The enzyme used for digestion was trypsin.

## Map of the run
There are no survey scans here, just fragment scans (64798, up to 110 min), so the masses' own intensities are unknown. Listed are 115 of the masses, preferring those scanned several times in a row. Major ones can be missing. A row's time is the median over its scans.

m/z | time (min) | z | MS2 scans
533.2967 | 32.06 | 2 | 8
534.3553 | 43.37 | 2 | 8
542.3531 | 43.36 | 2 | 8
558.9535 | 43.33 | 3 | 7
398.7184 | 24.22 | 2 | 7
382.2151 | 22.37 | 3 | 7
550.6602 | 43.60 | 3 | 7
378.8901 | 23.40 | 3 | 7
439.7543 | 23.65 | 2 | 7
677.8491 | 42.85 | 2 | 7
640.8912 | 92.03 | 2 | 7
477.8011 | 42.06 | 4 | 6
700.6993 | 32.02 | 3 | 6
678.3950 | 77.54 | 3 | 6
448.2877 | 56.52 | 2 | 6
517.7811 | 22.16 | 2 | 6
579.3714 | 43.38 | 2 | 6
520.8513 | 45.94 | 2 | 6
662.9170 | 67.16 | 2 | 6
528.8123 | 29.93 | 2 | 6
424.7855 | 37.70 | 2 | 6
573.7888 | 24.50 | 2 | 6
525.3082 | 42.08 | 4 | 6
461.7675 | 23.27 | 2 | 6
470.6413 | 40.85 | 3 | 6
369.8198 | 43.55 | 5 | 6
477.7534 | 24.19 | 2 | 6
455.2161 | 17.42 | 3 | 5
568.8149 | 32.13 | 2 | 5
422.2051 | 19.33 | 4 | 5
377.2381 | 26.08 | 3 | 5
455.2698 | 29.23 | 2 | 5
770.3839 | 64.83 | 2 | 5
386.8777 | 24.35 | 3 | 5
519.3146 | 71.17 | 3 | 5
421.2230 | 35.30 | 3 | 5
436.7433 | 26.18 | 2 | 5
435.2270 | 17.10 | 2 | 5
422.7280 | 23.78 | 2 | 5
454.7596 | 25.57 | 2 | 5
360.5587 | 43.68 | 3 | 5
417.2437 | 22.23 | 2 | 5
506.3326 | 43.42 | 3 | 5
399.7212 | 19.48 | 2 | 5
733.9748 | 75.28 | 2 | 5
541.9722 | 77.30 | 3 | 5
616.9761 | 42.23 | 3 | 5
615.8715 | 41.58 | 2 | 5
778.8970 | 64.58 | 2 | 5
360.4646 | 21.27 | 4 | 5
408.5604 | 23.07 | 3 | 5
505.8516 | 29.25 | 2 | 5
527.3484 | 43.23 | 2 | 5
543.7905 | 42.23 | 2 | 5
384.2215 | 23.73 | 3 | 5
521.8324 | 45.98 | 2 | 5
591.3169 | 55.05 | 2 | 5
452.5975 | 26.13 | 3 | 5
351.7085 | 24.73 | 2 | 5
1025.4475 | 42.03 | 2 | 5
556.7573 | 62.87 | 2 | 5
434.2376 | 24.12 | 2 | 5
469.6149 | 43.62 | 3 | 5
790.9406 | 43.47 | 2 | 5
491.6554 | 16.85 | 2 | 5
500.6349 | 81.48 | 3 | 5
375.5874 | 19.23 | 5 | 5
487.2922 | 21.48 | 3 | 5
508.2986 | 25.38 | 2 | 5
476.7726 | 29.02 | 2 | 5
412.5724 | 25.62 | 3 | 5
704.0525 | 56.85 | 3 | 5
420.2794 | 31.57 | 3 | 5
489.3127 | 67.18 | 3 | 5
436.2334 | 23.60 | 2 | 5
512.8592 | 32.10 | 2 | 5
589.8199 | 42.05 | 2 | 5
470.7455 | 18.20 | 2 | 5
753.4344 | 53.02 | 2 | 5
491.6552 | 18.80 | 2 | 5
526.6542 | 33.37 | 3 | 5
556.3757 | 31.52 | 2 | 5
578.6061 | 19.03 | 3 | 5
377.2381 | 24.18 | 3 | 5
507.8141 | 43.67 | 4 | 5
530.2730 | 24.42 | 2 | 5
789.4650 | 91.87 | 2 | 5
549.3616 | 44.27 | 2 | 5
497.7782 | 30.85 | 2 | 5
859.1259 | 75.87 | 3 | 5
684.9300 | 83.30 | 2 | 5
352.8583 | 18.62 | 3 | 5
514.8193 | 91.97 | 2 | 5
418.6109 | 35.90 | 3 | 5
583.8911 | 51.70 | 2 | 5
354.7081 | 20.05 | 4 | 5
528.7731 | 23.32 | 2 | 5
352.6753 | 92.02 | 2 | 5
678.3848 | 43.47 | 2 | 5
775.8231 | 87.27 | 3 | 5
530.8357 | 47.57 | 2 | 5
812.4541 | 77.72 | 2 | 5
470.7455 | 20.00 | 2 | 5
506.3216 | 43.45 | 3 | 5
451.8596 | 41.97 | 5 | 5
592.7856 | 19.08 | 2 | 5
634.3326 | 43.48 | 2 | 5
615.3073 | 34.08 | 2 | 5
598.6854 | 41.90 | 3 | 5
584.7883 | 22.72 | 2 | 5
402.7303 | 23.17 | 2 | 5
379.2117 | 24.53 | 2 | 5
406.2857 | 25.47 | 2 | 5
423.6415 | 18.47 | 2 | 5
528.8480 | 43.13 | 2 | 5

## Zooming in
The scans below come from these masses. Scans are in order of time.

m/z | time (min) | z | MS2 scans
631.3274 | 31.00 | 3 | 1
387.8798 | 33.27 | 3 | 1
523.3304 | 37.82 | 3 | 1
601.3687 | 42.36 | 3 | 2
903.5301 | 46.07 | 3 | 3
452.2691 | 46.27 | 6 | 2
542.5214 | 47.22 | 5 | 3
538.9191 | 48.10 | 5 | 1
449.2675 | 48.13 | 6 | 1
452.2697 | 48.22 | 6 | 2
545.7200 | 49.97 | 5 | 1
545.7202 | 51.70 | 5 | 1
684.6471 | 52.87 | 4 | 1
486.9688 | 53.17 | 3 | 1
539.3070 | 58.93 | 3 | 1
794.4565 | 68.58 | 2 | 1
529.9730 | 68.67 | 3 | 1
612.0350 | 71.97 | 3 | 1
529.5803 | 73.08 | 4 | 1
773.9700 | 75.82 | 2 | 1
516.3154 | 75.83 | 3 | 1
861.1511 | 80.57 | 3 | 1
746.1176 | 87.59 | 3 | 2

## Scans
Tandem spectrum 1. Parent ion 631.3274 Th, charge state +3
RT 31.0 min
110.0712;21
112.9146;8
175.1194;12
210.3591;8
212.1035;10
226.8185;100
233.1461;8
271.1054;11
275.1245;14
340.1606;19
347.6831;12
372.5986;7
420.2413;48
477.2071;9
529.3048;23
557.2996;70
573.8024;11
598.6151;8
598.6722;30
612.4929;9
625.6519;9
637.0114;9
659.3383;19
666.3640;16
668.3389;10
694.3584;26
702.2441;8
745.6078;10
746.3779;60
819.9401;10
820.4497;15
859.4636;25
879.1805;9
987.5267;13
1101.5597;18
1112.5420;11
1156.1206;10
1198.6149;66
Matched peaks: 175.1194 -> y1 +R; 746.3779 -> y7; 859.4636 -> y8 +L; 987.5267 -> y9 +Q; 1101.5597 -> y10 +N; 1198.6149 -> y11 +P; 668.3389 -> y12++ +H; 420.2413 -> b1 +(+304.21)-D; 557.2996 -> b2 +H; 694.3584 -> b3 +H; 347.6831 -> b3++; 573.8024 -> b7++; 529.3048 -> a2; 666.3640 -> a3; 625.6519 -> precursor-NH3+++; 212.1035 -> int(PN); 275.1245 -> int(HH); 340.1606 -> int(PNQ); 110.0712 -> imm. H
Possible sequences:
1. (+304.21)-DHHPNQLSGGELQR, probability 99%

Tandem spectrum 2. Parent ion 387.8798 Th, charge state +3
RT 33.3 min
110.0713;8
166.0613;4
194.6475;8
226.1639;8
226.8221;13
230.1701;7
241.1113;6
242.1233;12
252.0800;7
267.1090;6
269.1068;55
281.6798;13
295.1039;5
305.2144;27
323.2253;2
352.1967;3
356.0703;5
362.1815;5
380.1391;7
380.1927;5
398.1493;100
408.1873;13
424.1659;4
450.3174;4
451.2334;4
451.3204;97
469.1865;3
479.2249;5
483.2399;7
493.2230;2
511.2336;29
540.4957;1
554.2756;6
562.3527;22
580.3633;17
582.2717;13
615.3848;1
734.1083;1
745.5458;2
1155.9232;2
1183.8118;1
Matched peaks: 451.3204 -> y1 +K(+304.21); 226.1639 -> y1++; 580.3633 -> y2 +E; 269.1068 -> b2 +MH; 398.1493 -> b3 +E; 511.2336 -> b4 +L; 582.2717 -> b5 +A; 562.3527 -> y2-H2O; 281.6798 -> y2-H2O++; 380.1391 -> b3-H2O; 493.2230 -> b4-H2O; 241.1113 -> a2; 483.2399 -> a4; 554.2756 -> a5; 267.1090 -> int(HE); 362.1815 -> int(HEL-H2O); 380.1927 -> int(HEL); 451.2334 -> int(HELA); 110.0713 -> imm. H; 305.2144 -> intact tag
Possible sequences:
1. MHELAEK(+304.21), probability 98%

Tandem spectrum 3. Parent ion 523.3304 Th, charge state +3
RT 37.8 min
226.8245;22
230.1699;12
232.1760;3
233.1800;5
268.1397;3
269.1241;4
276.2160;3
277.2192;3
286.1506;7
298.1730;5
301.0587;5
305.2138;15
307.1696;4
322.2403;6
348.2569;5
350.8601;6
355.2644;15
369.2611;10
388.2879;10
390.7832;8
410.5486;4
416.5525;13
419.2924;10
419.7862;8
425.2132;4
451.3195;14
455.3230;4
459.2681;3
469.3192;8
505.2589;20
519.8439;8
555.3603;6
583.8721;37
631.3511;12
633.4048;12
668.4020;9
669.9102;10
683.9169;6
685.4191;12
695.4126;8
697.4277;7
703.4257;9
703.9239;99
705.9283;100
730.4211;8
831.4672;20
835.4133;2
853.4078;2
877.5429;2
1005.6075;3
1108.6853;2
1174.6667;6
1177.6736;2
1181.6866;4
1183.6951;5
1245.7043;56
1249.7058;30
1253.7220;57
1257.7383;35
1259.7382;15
Matched peaks: 459.2681 -> y4; 631.3511 -> y6 +TA; 730.4211 -> y7 +V; 831.4672 -> y8 +T; 369.2611 -> b1++ +(+304.21)-K(+304.21); 419.7862 -> b2++ +T; 469.3192 -> b3++ +V; 519.8439 -> b4++ +T; 555.3603 -> b5++ +A; 583.8721 -> b6++ +G; 633.4048 -> b7++ +V; 697.4277 -> b8++ +Q; 286.1506 -> y2-NH3; 307.1696 -> y6-H2O++; 305.2138 -> intact tag
Possible sequences:
1. (+304.21)-K(+304.21)TVTAGVQR, probability 99%

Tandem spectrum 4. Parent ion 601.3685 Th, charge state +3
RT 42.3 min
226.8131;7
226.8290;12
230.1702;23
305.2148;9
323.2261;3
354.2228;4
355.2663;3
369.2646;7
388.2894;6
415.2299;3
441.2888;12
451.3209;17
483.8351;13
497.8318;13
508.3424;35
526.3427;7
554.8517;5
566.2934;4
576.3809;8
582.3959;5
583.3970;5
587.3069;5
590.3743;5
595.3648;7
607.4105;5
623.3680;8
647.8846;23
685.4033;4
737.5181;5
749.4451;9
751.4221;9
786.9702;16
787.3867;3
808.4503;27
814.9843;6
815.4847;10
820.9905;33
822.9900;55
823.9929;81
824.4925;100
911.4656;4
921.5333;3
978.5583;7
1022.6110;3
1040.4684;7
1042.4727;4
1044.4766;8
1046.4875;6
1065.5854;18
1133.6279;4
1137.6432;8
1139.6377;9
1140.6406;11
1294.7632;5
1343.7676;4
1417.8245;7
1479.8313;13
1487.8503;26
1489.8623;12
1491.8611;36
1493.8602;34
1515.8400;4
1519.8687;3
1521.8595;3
Matched peaks: 451.3209 -> y1 +K(+304.21); 508.3424 -> y2 +G; 623.3680 -> y3 +D; 751.4221 -> y5 +GA; 808.4503 -> y6 +G; 921.5333 -> y7 +I; 978.5583 -> y8 +G; 1065.5854 -> y9 +S; 737.5181 -> b1 +(+304.21)-K(+304.21); 369.2646 -> b1++; 441.2888 -> b3++ +SG; 497.8318 -> b4++ +I; 526.3427 -> b5++ +G; 554.8517 -> b6++ +G; 590.3743 -> b7++ +A; 1294.7632 -> b8 +D; 647.8846 -> b8++; 595.3648 -> precursor-H2O+++; 305.2148 -> intact tag
Possible sequences:
1. (+304.21)-K(+304.21)SGIGGADGK(+304.21), probability 99%

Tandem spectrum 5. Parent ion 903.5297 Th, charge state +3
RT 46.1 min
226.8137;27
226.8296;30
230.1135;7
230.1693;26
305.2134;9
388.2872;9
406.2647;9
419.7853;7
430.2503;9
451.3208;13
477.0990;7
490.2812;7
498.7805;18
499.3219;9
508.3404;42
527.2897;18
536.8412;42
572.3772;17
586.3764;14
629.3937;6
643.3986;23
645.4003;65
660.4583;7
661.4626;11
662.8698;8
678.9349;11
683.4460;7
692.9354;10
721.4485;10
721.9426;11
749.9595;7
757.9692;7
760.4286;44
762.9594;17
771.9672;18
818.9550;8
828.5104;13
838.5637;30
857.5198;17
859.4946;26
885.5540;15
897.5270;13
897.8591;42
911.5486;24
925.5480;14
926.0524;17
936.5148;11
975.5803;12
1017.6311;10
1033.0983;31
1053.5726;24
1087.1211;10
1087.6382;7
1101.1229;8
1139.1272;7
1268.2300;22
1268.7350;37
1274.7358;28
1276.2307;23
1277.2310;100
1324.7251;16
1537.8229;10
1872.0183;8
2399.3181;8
Matched peaks: 451.3208 -> y1 +K(+304.21); 508.3404 -> y2 +G; 645.4003 -> y3 +H; 760.4286 -> y4 +D; 859.4946 -> y5 +V; 430.2503 -> y5++; 498.7805 -> y6++ +H; 1053.5726 -> y7 +G; 527.2897 -> y7++; 1324.7251 -> y10 +GTI; 662.8698 -> y10++; 1537.8229 -> y12 +NV; 818.9550 -> y13++ +V; 406.2647 -> b1 +(+304.21)-T; 838.5637 -> b2 +K(+304.21); 419.7853 -> b2++; 536.8412 -> b4++ +PH; 586.3764 -> b5++ +V; 643.3986 -> b6++ +N; 692.9354 -> b7++ +V; 721.4485 -> b8++ +G; 771.9672 -> b9++ +T; 828.5104 -> b10++ +I; 925.5480 -> b12++ +GH; 1101.1229 -> b15++ +VDH; 762.9594 -> b9-H2O++; 897.5270 -> precursor-H2O+++; 897.8591 -> precursor-NH3+++; 305.2134 -> intact tag; 926.0524 -> b12++ isotope
Possible sequences:
1. (+304.21)-TK(+304.21)PHVNVGTIGHVDHGK(+304.21), probability 99%

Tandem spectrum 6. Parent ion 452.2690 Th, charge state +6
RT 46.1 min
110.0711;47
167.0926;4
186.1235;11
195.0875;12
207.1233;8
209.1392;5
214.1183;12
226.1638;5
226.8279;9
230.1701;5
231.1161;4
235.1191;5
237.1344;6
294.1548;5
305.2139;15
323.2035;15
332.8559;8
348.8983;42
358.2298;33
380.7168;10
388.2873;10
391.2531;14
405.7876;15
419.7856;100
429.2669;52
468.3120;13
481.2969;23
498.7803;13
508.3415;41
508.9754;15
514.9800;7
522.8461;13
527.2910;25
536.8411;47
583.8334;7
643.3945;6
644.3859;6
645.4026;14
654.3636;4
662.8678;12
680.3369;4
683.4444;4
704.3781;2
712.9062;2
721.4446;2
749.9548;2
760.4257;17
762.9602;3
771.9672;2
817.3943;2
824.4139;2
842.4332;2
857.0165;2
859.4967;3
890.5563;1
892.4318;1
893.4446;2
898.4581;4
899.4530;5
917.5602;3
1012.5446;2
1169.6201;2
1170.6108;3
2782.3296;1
The same neutral mass as scan 5, at another charge and at about the same time. Recurring here: that scan's b9++, y2, y3, y4, y5, y6++, y7++ and y10++.
Matched peaks: 226.1638 -> y1++ +K(+304.21); 508.3415 -> y2 +G; 645.4026 -> y3 +H; 323.2035 -> y3++; 760.4257 -> y4 +D; 380.7168 -> y4++; 859.4967 -> y5 +V; 498.7803 -> y6++ +H; 332.8559 -> y6+++; 527.2910 -> y7++ +G; 583.8334 -> y8++ +I; 662.8678 -> y10++ +GT; 419.7856 -> b2++ +(+304.21)-TK(+304.21); 468.3120 -> b3++ +P; 536.8411 -> b4++ +H; 358.2298 -> b4+++; 391.2531 -> b5+++ +V; 643.3945 -> b6++ +N; 429.2669 -> b6+++; 721.4446 -> b8++ +VG; 481.2969 -> b8+++; 771.9672 -> b9++ +T; 514.9800 -> b9+++; 857.0165 -> b11++ +IG; 762.9602 -> b9-H2O++; 167.0926 -> int(GH-CO); 186.1235 -> int(VN-CO); 195.0875 -> int(GH); 207.1233 -> int(PH-CO); 209.1392 -> int(HV-CO); 214.1183 -> int(VN); 235.1191 -> int(PH); 237.1344 -> int(HV); 294.1548 -> int(GHV); 110.0711 -> imm. H; 305.2139 -> intact tag
Possible sequences:
1. (+304.21)-TK(+304.21)PHVNVGTIGHVDHGK(+304.21), probability 99%

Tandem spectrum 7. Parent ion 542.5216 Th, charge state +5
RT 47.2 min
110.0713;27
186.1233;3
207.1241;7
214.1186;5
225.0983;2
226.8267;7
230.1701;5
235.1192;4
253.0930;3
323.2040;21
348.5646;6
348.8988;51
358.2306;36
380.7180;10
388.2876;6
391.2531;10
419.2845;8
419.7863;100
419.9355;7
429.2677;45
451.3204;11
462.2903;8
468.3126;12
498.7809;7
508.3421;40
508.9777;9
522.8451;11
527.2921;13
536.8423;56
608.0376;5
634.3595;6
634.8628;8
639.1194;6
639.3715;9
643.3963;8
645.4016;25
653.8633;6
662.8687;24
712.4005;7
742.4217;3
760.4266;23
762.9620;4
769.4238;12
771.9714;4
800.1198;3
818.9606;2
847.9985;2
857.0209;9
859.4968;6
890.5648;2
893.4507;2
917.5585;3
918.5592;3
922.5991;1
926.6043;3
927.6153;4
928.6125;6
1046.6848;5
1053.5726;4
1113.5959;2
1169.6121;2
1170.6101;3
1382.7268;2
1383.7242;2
The same neutral mass as scan 6, at another charge. The peaks in common include that scan's y3, y3++, y4, y4++, y5, y6++, y7++ and y10++.
Matched peaks: 451.3204 -> y1 +K(+304.21); 508.3421 -> y2 +G; 645.4016 -> y3 +H; 323.2040 -> y3++; 760.4266 -> y4 +D; 380.7180 -> y4++; 859.4968 -> y5 +V; 498.7809 -> y6++ +H; 1053.5726 -> y7 +G; 527.2921 -> y7++; 634.3595 -> y9++ +TI; 662.8687 -> y10++ +G; 712.4005 -> y11++ +V; 769.4238 -> y12++ +N; 818.9606 -> y13++ +V; 419.7863 -> b2++ +(+304.21)-TK(+304.21); 468.3126 -> b3++ +P; 536.8423 -> b4++ +H; 358.2306 -> b4+++; 391.2531 -> b5+++ +V; 643.3963 -> b6++ +N; 429.2677 -> b6+++; 462.2903 -> b7+++ +V; 771.9714 -> b9++ +GT; 857.0209 -> b11++ +IG; 742.4217 -> y4-H2O; 653.8633 -> y10-H2O++; 762.9620 -> b9-H2O++; 186.1233 -> int(VN-CO); 207.1241 -> int(PH-CO); 214.1186 -> int(VN); 225.0983 -> int(DH-CO); 235.1192 -> int(PH); 253.0930 -> int(DH); 110.0713 -> imm. H; 634.8628 -> y9++ isotope
Possible sequences:
1. (+304.21)-TK(+304.21)PHVNVGTIGHVDHGK(+304.21), probability 99%

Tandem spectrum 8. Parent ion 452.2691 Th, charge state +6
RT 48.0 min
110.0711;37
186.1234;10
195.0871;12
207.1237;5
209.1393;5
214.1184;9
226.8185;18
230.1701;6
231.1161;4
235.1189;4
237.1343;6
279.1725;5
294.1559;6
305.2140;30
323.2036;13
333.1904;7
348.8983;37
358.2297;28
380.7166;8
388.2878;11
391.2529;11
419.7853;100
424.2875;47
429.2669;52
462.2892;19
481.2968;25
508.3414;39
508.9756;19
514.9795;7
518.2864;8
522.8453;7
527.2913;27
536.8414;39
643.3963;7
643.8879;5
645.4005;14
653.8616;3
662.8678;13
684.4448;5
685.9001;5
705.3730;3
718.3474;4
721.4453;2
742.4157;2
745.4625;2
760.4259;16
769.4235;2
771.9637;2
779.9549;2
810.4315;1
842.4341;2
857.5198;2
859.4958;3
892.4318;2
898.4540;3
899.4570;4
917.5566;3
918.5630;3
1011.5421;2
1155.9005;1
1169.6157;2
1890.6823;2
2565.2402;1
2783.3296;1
Same precursor as scan 6, but 2 min later. Shared peaks include that scan's y2, y3, y3++, y4, y4++, y5, y7++ and y10++.
Matched peaks: 508.3414 -> y2 +GK(+304.21); 645.4005 -> y3 +H; 323.2036 -> y3++; 760.4259 -> y4 +D; 380.7166 -> y4++; 859.4958 -> y5 +V; 527.2913 -> y7++ +GH; 662.8678 -> y10++ +GTI; 769.4235 -> y12++ +NV; 419.7853 -> b2++ +(+304.21)-TK(+304.21); 536.8414 -> b4++ +PH; 358.2297 -> b4+++; 391.2529 -> b5+++ +V; 643.3963 -> b6++ +N; 429.2669 -> b6+++; 462.2892 -> b7+++ +V; 721.4453 -> b8++ +G; 481.2968 -> b8+++; 771.9637 -> b9++ +T; 514.9795 -> b9+++; 742.4157 -> y4-H2O; 518.2864 -> y7-H2O++; 653.8616 -> y10-H2O++; 186.1234 -> int(VN-CO); 195.0871 -> int(GH); 207.1237 -> int(PH-CO); 209.1393 -> int(HV-CO); 214.1184 -> int(VN); 235.1189 -> int(PH); 237.1343 -> int(HV); 294.1559 -> int(GHV); 110.0711 -> imm. H; 305.2140 -> intact tag
Possible sequences:
1. (+304.21)-TK(+304.21)PHVNVGTIGHVDHGK(+304.21), probability 99%

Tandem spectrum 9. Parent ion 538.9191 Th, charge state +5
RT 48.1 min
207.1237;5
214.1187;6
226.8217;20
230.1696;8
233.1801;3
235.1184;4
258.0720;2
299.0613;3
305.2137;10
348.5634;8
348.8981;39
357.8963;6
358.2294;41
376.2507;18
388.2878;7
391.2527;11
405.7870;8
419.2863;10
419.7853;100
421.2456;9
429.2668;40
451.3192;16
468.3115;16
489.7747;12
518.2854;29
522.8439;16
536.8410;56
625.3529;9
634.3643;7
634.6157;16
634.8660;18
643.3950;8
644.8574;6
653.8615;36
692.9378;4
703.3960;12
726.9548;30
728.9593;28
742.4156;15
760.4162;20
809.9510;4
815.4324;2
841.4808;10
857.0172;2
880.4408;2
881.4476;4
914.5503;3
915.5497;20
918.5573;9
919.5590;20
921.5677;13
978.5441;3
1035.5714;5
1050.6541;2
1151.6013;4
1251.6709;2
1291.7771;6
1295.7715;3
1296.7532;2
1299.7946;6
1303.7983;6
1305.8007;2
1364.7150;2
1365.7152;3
Compared with scan 5, the neutral mass is about 18.01 Da lighter. The peaks in common include scan 5's b2++, b4++, b6++ and y1. Shifted by that mass, divided by the ion's charge: scan 5's y4 to 742.4156, y5 to 841.4808, y5++ to 421.2456, y6++ to 489.7747, y7 to 1035.5714.
Matched peaks: 451.3192 -> y1 +K(+304.21); 742.4156 -> y4 +D(-18.01)HG; 841.4808 -> y5 +V; 421.2456 -> y5++; 978.5441 -> y6 +H; 489.7747 -> y6++; 1035.5714 -> y7 +G; 518.2854 -> y7++; 625.3529 -> y9++ +TI; 653.8615 -> y10++ +G; 703.3960 -> y11++ +V; 760.4162 -> y12++ +N; 809.9510 -> y13++ +V; 419.7853 -> b2++ +(+304.21)-TK(+304.21); 468.3115 -> b3++ +P; 536.8410 -> b4++ +H; 358.2294 -> b4+++; 391.2527 -> b5+++ +V; 643.3950 -> b6++ +N; 429.2668 -> b6+++; 857.0172 -> b11++; 644.8574 -> y10-H2O++; 207.1237 -> int(PH-CO); 214.1187 -> int(VN); 235.1184 -> int(PH); 305.2137 -> intact tag
Possible sequences:
1. (+304.21)-TK(+304.21)PHVNVGTIGHVD(-18.01)HGK(+304.21), probability 85%

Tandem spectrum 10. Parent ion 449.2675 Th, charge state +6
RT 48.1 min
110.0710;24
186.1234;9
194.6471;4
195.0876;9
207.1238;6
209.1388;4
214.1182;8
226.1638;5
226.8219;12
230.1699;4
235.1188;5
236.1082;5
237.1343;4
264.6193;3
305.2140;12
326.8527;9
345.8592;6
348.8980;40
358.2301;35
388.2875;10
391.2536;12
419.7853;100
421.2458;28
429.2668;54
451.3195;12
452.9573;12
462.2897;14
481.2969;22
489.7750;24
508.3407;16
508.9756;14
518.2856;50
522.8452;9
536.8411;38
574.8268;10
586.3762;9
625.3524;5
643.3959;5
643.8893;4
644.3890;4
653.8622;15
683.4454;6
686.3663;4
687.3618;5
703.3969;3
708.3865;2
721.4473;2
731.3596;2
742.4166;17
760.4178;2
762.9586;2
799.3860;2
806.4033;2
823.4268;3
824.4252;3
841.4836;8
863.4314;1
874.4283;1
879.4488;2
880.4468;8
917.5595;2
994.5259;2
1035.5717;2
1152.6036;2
Same neutral mass as scan 9, in a different charge state and at about the same time. The peaks in common include scan 9's y5++, y6++, y7, y7++, y9++, y10++, y11++ and y12++.
Matched peaks: 451.3195 -> y1 +K(+304.21); 226.1638 -> y1++; 508.3407 -> y2 +G; 742.4166 -> y4 +D(-18.01)H; 841.4836 -> y5 +V; 421.2458 -> y5++; 489.7750 -> y6++ +H; 326.8527 -> y6+++; 1035.5717 -> y7 +G; 518.2856 -> y7++; 345.8592 -> y7+++; 574.8268 -> y8++ +I; 625.3524 -> y9++ +T; 653.8622 -> y10++ +G; 703.3969 -> y11++ +V; 760.4178 -> y12++ +N; 419.7853 -> b2++ +(+304.21)-TK(+304.21); 536.8411 -> b4++ +PH; 358.2301 -> b4+++; 586.3762 -> b5++ +V; 391.2536 -> b5+++; 643.3959 -> b6++ +N; 429.2668 -> b6+++; 462.2897 -> b7+++ +V; 721.4473 -> b8++ +G; 481.2969 -> b8+++; 762.9586 -> b9-H2O++; 186.1234 -> int(VN-CO); 195.0876 -> int(GH); 207.1238 -> int(PH-CO); 209.1388 -> int(HV-CO); 214.1182 -> int(VN); 235.1188 -> int(PH); 237.1343 -> int(HV); 110.0710 -> imm. H; 305.2140 -> intact tag
Possible sequences:
1. (+304.21)-TK(+304.21)PHVNVGTIGHVD(-18.01)HGK(+304.21), probability 90%

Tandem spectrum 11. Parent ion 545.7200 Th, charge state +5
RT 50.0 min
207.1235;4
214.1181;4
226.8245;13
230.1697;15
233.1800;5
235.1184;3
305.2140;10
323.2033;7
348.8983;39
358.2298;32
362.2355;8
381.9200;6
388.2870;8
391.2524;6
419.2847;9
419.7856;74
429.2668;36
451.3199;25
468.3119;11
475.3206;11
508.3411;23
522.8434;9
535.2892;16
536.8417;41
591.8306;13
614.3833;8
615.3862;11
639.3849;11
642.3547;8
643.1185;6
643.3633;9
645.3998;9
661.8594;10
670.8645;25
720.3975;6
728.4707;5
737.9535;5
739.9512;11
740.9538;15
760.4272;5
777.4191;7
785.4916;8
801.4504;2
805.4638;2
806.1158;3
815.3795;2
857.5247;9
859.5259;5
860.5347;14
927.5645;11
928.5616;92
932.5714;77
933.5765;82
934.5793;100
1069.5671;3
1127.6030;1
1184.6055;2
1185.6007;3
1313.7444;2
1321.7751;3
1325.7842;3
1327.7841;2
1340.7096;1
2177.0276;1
Against scan 7, this peptide measures about 15.99 Da heavier. Recurring here: that scan's b4+++, b5+++, b6+++, y1, y2, y3, y3++ and y4. Shifted by that mass, divided by the ion's charge: scan 7's y7 to 1069.5671, y7++ to 535.2892, y9++ to 642.3547, y10++ to 670.8645, y11++ to 720.3975.
Matched peaks: 451.3199 -> y1 +K(+304.21); 508.3411 -> y2 +G; 645.3998 -> y3 +H; 323.2033 -> y3++; 760.4272 -> y4 +D; 1069.5671 -> y7 +GH(+15.99)V; 535.2892 -> y7++; 591.8306 -> y8++ +I; 642.3547 -> y9++ +T; 670.8645 -> y10++ +G; 720.3975 -> y11++ +V; 777.4191 -> y12++ +N; 419.7856 -> b2++ +(+304.21)-TK(+304.21); 468.3119 -> b3++ +P; 536.8417 -> b4++ +H; 358.2298 -> b4+++; 391.2524 -> b5+++ +V; 429.2668 -> b6+++ +N; 661.8594 -> y10-H2O++; 305.2140 -> intact tag
Possible sequences:
1. (+304.21)-TK(+304.21)PHVNVGTIGH(+15.99)VDHGK(+304.21), probability 70%

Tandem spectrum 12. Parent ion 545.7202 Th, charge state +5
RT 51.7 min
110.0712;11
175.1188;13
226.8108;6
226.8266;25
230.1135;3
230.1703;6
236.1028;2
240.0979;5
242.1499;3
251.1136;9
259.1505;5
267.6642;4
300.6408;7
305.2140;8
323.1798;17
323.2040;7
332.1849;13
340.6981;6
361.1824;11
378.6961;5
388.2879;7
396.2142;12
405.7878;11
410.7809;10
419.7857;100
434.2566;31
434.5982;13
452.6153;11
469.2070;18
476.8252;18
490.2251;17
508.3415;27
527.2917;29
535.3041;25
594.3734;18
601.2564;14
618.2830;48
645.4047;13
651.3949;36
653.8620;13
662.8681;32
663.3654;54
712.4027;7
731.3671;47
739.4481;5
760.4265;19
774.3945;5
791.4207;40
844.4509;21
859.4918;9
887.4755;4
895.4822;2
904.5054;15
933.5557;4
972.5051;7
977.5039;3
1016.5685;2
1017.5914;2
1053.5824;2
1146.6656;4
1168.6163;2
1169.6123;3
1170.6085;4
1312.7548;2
Matched peaks: 508.3415 -> y2 +GK(+304.21); 645.4047 -> y3 +H; 323.2040 -> y3++; 760.4265 -> y4 +D; 859.4918 -> y5 +V; 1053.5824 -> y7 +GH; 527.2917 -> y7++; 662.8681 -> y10++ +GTI; 712.4027 -> y11++ +V; 895.4822 -> y14++ +H(+15.99)VN; 419.7857 -> b2++ +(+304.21)-TK(+304.21); 594.3734 -> b5++ +PH(+15.99)V; 651.3949 -> b6++ +N; 434.5982 -> b6+++; 653.8620 -> y10-H2O++; 410.7809 -> b2-H2O++; 110.0712 -> imm. H; 305.2140 -> intact tag
Possible sequences:
1. (+304.21)-TK(+304.21)PH(+15.99)VNVGTIGHVDHGK(+304.21), probability 45%
2. (+304.21)-TK(+304.21)P(+15.99)HVNVGTIGHVDHGK(+304.21), probability 25%

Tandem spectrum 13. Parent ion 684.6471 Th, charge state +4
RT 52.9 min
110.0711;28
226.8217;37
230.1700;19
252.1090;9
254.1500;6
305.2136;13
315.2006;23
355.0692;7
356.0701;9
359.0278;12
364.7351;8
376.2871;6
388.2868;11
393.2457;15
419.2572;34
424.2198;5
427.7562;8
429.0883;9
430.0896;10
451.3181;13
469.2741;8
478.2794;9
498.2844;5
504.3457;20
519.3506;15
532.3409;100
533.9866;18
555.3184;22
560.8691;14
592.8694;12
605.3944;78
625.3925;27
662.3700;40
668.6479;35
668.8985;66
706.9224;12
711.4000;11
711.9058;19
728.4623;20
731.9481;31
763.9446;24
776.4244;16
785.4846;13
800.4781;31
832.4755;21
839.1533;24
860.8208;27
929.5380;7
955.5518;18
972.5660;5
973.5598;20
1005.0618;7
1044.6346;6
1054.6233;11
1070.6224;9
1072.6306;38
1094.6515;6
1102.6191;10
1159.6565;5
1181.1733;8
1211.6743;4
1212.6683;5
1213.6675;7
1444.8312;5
Matched peaks: 451.3181 -> y1 +K(+304.21); 605.3944 -> y3 +PG; 519.3506 -> y4++ +K(+304.21); 592.8694 -> y5++ +M(+15.99); 706.9224 -> y7++ +VE; 763.9446 -> y8++ +N; 832.4755 -> y9++ +H; 555.3184 -> y9+++; 1102.6191 -> y15++; 419.2572 -> b1 +(+304.21)-N; 532.3409 -> b2 +I; 728.4623 -> b4 +PV; 785.4846 -> b5 +G; 973.5598 -> b7 +ST; 1072.6306 -> b8 +V; 662.3700 -> b10++ +HN; 711.9058 -> b11++ +V; 776.4244 -> b12++ +E; 560.8691 -> y5-CH4SO++; 731.9481 -> y8-CH4SO++; 800.4781 -> y9-CH4SO++; 1070.6224 -> y15-CH4SO++; 955.5518 -> b7-H2O; 1054.6233 -> b8-H2O; 504.3457 -> a2; 1044.6346 -> a8; 668.6479 -> precursor-CH4SO++++; 252.1090 -> int(HN); 254.1500 -> int(PVG); 110.0711 -> imm. H; 305.2136 -> intact tag; 668.8985 -> precursor-CH4SO++++ isotope
Possible sequences:
1. (+304.21)-NIPVGSTVHNVEM(+15.99)K(+304.21)PGK(+304.21), probability 99%

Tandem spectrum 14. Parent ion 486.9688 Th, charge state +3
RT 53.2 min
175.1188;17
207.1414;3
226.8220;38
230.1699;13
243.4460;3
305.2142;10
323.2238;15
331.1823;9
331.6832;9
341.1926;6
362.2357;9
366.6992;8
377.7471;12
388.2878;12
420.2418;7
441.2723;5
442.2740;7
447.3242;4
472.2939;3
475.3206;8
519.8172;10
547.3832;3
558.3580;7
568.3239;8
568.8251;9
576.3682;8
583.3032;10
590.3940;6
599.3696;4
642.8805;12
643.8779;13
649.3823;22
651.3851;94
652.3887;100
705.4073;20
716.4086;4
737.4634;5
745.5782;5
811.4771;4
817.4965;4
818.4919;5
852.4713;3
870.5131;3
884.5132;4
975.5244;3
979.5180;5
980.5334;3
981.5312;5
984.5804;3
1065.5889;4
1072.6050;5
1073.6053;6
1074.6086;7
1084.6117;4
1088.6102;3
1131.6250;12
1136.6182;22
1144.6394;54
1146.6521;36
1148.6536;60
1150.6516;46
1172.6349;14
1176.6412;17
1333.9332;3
Matched peaks: 175.1188 -> y1 +R; 377.7471 -> y3++ +FK(+304.21); 442.2740 -> y4++ +E; 984.5804 -> y5 +T; 362.2357 -> b1 +(+304.21)-G; 475.3206 -> b2 +L; 576.3682 -> b3 +T; 705.4073 -> b4 +E; 852.4713 -> b5 +F; 590.3940 -> y2-NH3; 737.4634 -> y3-NH3; 558.3580 -> b3-H2O; 447.3242 -> a2; 305.2142 -> intact tag
Possible sequences:
1. (+304.21)-GLTEFK(+304.21)R, probability 90%

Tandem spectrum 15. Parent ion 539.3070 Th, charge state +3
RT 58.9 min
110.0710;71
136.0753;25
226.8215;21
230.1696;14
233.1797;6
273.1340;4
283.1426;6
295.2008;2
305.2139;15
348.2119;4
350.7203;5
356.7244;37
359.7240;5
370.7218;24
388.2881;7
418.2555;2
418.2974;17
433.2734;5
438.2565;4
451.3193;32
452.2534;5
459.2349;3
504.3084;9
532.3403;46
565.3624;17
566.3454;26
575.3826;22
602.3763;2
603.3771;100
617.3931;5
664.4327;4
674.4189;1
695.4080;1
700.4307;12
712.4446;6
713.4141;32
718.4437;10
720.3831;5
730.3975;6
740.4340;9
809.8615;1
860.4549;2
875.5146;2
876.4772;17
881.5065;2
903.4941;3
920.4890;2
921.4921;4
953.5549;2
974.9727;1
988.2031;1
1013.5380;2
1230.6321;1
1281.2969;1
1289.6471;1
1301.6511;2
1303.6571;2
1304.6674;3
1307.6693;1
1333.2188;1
Matched peaks: 451.3193 -> y1 +K(+304.21); 566.3454 -> y2 +D; 713.4141 -> y3 +F; 876.4772 -> y4 +Y; 1013.5380 -> y5 +H; 418.2974 -> b1 +(+304.21)-I; 532.3403 -> b2 +N; 603.3771 -> b3 +A; 740.4340 -> b4 +H; 370.7218 -> b4++; 903.4941 -> b5 +Y; 452.2534 -> b5++; 695.4080 -> y3-H2O; 575.3826 -> a3; 712.4446 -> a4; 110.0710 -> imm. H; 136.0753 -> imm. Y; 305.2139 -> intact tag
Possible sequences:
1. (+304.21)-INAHYFDK(+304.21), probability 99%
Likely also present: (+304.21)-QALTYAVNK(+304.21), 3+, precursor 539.33. Ions: 504.3084 -> b2; 565.3624 -> y2; 617.3931 -> b3; 664.4327 -> y3; 718.4437 -> b4; 881.5065 -> b5

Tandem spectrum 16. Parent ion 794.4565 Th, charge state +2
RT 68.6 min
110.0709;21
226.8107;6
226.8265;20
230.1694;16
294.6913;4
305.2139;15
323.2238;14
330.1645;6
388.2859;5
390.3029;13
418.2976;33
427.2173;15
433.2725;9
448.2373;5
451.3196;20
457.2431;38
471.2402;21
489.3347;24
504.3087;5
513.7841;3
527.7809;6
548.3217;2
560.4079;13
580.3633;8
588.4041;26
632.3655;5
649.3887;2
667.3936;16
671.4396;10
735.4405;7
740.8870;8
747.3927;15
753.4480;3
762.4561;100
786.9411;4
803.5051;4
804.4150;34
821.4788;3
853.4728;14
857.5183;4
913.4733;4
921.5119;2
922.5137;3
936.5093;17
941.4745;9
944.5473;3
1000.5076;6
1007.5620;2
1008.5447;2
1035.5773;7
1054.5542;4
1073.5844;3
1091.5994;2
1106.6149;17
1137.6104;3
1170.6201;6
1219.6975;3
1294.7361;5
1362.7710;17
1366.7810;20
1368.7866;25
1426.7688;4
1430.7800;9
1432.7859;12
Matched peaks: 451.3196 -> y1 +K(+304.21); 580.3633 -> y2 +E; 667.3936 -> y3 +S; 853.4728 -> y4 +W; 1000.5076 -> y5 +M(+15.99); 1170.6201 -> y7 +AV; 418.2976 -> b1 +(+304.21)-I; 489.3347 -> b2 +A; 588.4041 -> b3 +V; 735.4405 -> b4 +M(+15.99); 921.5119 -> b5 +W; 1008.5447 -> b6 +S; 649.3887 -> y3-H2O; 936.5093 -> y5-CH4SO; 1035.5773 -> y6-CH4SO; 1106.6149 -> y7-CH4SO; 671.4396 -> b4-CH4SO; 857.5183 -> b5-CH4SO; 944.5473 -> b6-CH4SO; 390.3029 -> a1; 560.4079 -> a3; 762.4561 -> precursor-CH4SO++; 305.2139 -> intact tag; 922.5137 -> b5 isotope
Possible sequences:
1. (+304.21)-IAVM(+15.99)WSEK(+304.21), probability 99%

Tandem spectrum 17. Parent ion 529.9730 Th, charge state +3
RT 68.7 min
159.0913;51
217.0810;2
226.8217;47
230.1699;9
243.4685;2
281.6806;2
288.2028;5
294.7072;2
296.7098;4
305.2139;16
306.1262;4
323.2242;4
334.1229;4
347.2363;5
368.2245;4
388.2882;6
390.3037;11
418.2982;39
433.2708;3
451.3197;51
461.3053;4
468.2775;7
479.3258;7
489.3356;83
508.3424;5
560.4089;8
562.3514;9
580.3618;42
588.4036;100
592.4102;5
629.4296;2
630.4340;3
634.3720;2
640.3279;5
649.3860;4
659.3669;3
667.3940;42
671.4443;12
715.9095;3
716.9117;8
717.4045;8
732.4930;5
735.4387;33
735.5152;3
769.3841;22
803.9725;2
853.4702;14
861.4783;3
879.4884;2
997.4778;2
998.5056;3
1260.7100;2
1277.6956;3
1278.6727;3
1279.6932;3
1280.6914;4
Same neutral mass as scan 16, in a different charge state and at about the same time. Shared peaks include that scan's b1, b2, b3, b4, y1, y2, y3 and y4.
Matched peaks: 451.3197 -> y1 +K(+304.21); 580.3618 -> y2 +E; 667.3940 -> y3 +S; 853.4702 -> y4 +W; 418.2982 -> b1 +(+304.21)-I; 489.3356 -> b2 +A; 588.4036 -> b3 +V; 735.4387 -> b4 +M(+15.99); 562.3514 -> y2-H2O; 281.6806 -> y2-H2O++; 649.3860 -> y3-H2O; 671.4443 -> b4-CH4SO; 390.3037 -> a1; 560.4089 -> a3; 217.0810 -> int(SE); 306.1262 -> int(M(+15.99)W-CO); 334.1229 -> int(M(+15.99)W); 159.0913 -> imm. W; 305.2139 -> intact tag
Possible sequences:
1. (+304.21)-IAVM(+15.99)WSEK(+304.21), probability 99%

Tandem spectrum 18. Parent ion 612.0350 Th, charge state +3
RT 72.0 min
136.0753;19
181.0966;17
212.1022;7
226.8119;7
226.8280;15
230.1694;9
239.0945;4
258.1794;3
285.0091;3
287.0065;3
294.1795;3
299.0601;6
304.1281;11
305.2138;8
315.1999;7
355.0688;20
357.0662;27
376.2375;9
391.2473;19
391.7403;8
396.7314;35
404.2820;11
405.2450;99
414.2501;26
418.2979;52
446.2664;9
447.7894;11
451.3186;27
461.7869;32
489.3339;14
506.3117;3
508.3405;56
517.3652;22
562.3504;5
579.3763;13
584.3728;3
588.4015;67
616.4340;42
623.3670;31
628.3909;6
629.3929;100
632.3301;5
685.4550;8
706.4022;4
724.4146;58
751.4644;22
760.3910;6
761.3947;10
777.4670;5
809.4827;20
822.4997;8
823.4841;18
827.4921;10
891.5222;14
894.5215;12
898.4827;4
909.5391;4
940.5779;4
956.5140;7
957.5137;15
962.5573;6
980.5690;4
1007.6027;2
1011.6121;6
Matched peaks: 451.3186 -> y1 +K(+304.21); 508.3405 -> y2 +G; 623.3670 -> y3 +D; 724.4146 -> y4 +T; 823.4841 -> y5 +V; 894.5215 -> y6 +A; 1007.6027 -> y7 +L; 418.2979 -> b1 +(+304.21)-L; 629.3929 -> b3 +PN; 827.4921 -> b5 +PT; 940.5779 -> b6 +L; 1011.6121 -> b7 +A; 706.4022 -> y4-H2O; 809.4827 -> b5-H2O; 305.2138 -> intact tag
Possible sequences:
1. (+304.21)-LPNPTLAVTDGK(+304.21), probability 99%

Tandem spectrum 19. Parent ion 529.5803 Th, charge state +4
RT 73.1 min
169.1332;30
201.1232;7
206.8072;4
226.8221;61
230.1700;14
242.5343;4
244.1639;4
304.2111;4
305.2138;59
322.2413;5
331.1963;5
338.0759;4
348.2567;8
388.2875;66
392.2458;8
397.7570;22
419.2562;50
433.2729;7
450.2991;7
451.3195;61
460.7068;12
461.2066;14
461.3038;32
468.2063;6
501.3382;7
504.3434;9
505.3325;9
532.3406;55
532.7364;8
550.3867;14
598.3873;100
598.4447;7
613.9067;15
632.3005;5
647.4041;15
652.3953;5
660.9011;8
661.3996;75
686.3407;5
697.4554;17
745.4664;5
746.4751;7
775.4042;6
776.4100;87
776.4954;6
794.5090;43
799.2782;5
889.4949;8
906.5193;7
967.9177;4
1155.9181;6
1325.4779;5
Matched peaks: 451.3195 -> y1 +K(+304.21); 598.3873 -> y2 +F; 697.4554 -> y3 +V; 794.5090 -> y4 +P; 397.7570 -> y4++; 613.9067 -> y5++ +K(+304.21); 419.2562 -> b1 +(+304.21)-N; 532.3406 -> b2 +I; 776.4100 -> b4 +ED; 889.4949 -> b5 +I; 661.3996 -> b6++ +K(+304.21); 776.4954 -> y4-H2O; 652.3953 -> b6-H2O++; 504.3434 -> a2; 305.2138 -> intact tag
Possible sequences:
1. (+304.21)-NIEDIK(+304.21)PVFK(+304.21), probability 99%

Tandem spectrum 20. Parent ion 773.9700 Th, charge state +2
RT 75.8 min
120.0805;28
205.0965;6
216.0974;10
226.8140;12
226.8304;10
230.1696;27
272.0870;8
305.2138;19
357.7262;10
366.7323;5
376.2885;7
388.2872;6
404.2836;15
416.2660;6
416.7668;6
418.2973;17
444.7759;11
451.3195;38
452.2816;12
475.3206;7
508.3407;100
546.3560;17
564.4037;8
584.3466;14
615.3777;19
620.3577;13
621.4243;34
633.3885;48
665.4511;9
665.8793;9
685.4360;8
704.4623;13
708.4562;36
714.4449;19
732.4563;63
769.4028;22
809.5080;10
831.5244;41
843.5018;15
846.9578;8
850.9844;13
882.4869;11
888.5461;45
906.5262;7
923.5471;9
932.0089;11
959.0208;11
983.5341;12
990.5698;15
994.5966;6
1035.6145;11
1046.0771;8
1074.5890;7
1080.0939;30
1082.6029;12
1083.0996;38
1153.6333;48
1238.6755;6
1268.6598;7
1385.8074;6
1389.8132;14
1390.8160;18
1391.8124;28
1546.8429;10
Matched peaks: 451.3195 -> y1 +K(+304.21); 564.4037 -> y2 +L; 665.4511 -> y3 +T; 452.2816 -> b1 +(+304.21)-F; 769.4028 -> b4 +TTD; 882.4869 -> b5 +L; 983.5341 -> b6 +T; 120.0805 -> imm. F; 305.2138 -> intact tag
Possible sequences:
1. (+304.21)-FTTDLTLK(+304.21), probability 90%
Likely also present: (+304.21)-LGASVVGFSDSANTSLGK(+304.21), 3+, precursor 773.43. Ions: 475.3206 -> b2; 508.3407 -> y2; 546.3560 -> b3; 621.4243 -> y3; 633.3885 -> b4; 708.4562 -> y4; 732.4563 -> b5; 809.5080 -> y5; 831.5244 -> b6; 888.5461 -> b7; 923.5471 -> y6; 1035.6145 -> b8

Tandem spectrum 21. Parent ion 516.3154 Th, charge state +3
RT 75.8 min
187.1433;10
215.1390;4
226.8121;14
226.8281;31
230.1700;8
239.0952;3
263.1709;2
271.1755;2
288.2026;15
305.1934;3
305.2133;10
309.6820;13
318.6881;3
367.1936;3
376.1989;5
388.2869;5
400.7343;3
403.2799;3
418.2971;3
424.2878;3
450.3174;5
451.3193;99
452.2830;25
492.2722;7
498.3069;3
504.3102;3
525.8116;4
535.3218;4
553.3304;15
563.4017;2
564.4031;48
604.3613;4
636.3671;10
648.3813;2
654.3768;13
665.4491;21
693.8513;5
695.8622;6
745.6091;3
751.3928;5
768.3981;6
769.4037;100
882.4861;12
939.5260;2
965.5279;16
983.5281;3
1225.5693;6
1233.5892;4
The same neutral mass as scan 20, at another charge and at about the same time. The peaks in common include that scan's b1, b4, b5, b6, y1, y2 and y3.
Matched peaks: 451.3193 -> y1 +K(+304.21); 564.4031 -> y2 +L; 665.4491 -> y3 +T; 452.2830 -> b1 +(+304.21)-F; 553.3304 -> b2 +T; 654.3768 -> b3 +T; 769.4037 -> b4 +D; 882.4861 -> b5 +L; 983.5281 -> b6 +T; 535.3218 -> b2-H2O; 636.3671 -> b3-H2O; 751.3928 -> b4-H2O; 965.5279 -> b6-H2O; 424.2878 -> a1; 187.1433 -> int(LT-CO); 215.1390 -> int(LT); 305.2133 -> intact tag
Possible sequences:
1. (+304.21)-FTTDLTLK(+304.21), probability 99%

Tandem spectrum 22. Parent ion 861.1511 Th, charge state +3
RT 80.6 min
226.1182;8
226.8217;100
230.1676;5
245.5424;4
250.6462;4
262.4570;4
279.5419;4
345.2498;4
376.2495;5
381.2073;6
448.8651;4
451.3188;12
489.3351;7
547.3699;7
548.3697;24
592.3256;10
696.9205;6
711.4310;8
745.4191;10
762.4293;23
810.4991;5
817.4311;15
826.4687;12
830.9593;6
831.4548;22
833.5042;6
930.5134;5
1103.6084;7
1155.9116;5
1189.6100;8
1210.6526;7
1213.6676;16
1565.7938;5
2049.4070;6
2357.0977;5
Matched peaks: 592.3256 -> y5; 817.4311 -> y7 +PQ; 930.5134 -> y8 +L; 1189.6100 -> y10 +MQ; 1103.6084 -> y17++; 376.2495 -> b1 +(+304.21)-A; 489.3351 -> b2 +I; 696.9205 -> b8++; 826.4687 -> b10++ +MQ
Possible sequences:
1. (+304.21)-AILDK(+304.21)AGDMQLPQVNGFR, probability 90%

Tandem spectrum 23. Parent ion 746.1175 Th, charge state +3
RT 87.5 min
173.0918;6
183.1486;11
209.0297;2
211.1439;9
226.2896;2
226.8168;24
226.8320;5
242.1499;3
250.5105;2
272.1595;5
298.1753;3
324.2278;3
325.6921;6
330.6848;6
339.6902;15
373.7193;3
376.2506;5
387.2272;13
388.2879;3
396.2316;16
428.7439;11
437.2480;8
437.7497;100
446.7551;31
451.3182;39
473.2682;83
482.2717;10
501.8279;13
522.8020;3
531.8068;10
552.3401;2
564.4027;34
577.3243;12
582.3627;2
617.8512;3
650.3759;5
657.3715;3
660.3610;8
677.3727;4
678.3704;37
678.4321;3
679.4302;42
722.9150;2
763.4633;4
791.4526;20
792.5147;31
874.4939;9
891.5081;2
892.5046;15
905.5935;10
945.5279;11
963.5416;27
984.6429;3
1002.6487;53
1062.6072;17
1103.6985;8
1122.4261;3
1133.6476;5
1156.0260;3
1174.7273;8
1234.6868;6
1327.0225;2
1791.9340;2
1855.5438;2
Matched peaks: 451.3182 -> y1 +K(+304.21); 564.4027 -> y2 +L; 679.4302 -> y3 +D; 792.5147 -> y4 +L; 905.5935 -> y5 +I; 1002.6487 -> y6 +P; 501.8279 -> y6++; 1103.6985 -> y7 +T; 1174.7273 -> y8 +A; 376.2506 -> b1 +(+304.21)-A; 577.3243 -> b3 +SN; 678.3704 -> b4 +T; 791.4526 -> b5 +L; 892.5046 -> b6 +T; 963.5416 -> b7 +A; 1062.6072 -> b8 +V; 1133.6476 -> b9 +A; 1234.6868 -> b10 +T; 984.6429 -> y6-H2O; 660.3610 -> b4-H2O; 874.4939 -> b6-H2O; 945.5279 -> b7-H2O; 650.3759 -> a4; 763.4633 -> a5; 173.0918 -> int(TA); 183.1486 -> int(PI-CO); 211.1439 -> int(PI); 242.1499 -> int(AVA); 272.1595 -> int(TAV); 324.2278 -> int(PIL); 552.3401 -> int(PILDL)
Possible sequences:
1. (+304.21)-ASNTLTAVATPILDLK(+304.21), probability 99%

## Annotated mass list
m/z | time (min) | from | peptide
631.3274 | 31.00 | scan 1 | (+304.21)-DHHPNQLSGGELQR
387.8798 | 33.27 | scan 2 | MHELAEK(+304.21)
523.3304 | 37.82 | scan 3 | (+304.21)-K(+304.21)TVTAGVQR
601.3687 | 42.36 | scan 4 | (+304.21)-K(+304.21)SGIGGADGK(+304.21)
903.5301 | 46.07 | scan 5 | (+304.21)-TK(+304.21)PHVNVGTIGHVDHGK(+304.21)
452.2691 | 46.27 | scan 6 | (+304.21)-TK(+304.21)PHVNVGTIGHVDHGK(+304.21)
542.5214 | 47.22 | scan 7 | (+304.21)-TK(+304.21)PHVNVGTIGHVDHGK(+304.21)
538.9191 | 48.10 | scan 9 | (+304.21)-TK(+304.21)PHVNVGTIGHVD(-18.01)HGK(+304.21)
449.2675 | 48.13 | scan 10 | (+304.21)-TK(+304.21)PHVNVGTIGHVD(-18.01)HGK(+304.21)
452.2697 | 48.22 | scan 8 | (+304.21)-TK(+304.21)PHVNVGTIGHVDHGK(+304.21)
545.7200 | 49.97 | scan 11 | (+304.21)-TK(+304.21)PHVNVGTIGH(+15.99)VDHGK(+304.21) (uncertain)
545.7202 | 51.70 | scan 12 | (+304.21)-TK(+304.21)PH(+15.99)VNVGTIGHVDHGK(+304.21) (only a guess)
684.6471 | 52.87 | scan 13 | (+304.21)-NIPVGSTVHNVEM(+15.99)K(+304.21)PGK(+304.21)
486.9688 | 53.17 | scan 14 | (+304.21)-GLTEFK(+304.21)R
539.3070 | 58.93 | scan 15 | (+304.21)-INAHYFDK(+304.21)
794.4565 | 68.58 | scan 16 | (+304.21)-IAVM(+15.99)WSEK(+304.21)
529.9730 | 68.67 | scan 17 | (+304.21)-IAVM(+15.99)WSEK(+304.21)
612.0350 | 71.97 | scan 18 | (+304.21)-LPNPTLAVTDGK(+304.21)
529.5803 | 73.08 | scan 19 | (+304.21)-NIEDIK(+304.21)PVFK(+304.21)
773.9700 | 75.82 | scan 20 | (+304.21)-FTTDLTLK(+304.21)
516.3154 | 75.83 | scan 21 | (+304.21)-FTTDLTLK(+304.21)
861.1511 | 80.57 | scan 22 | (+304.21)-AILDK(+304.21)AGDMQLPQVNGFR
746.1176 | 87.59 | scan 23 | (+304.21)-ASNTLTAVATPILDLK(+304.21)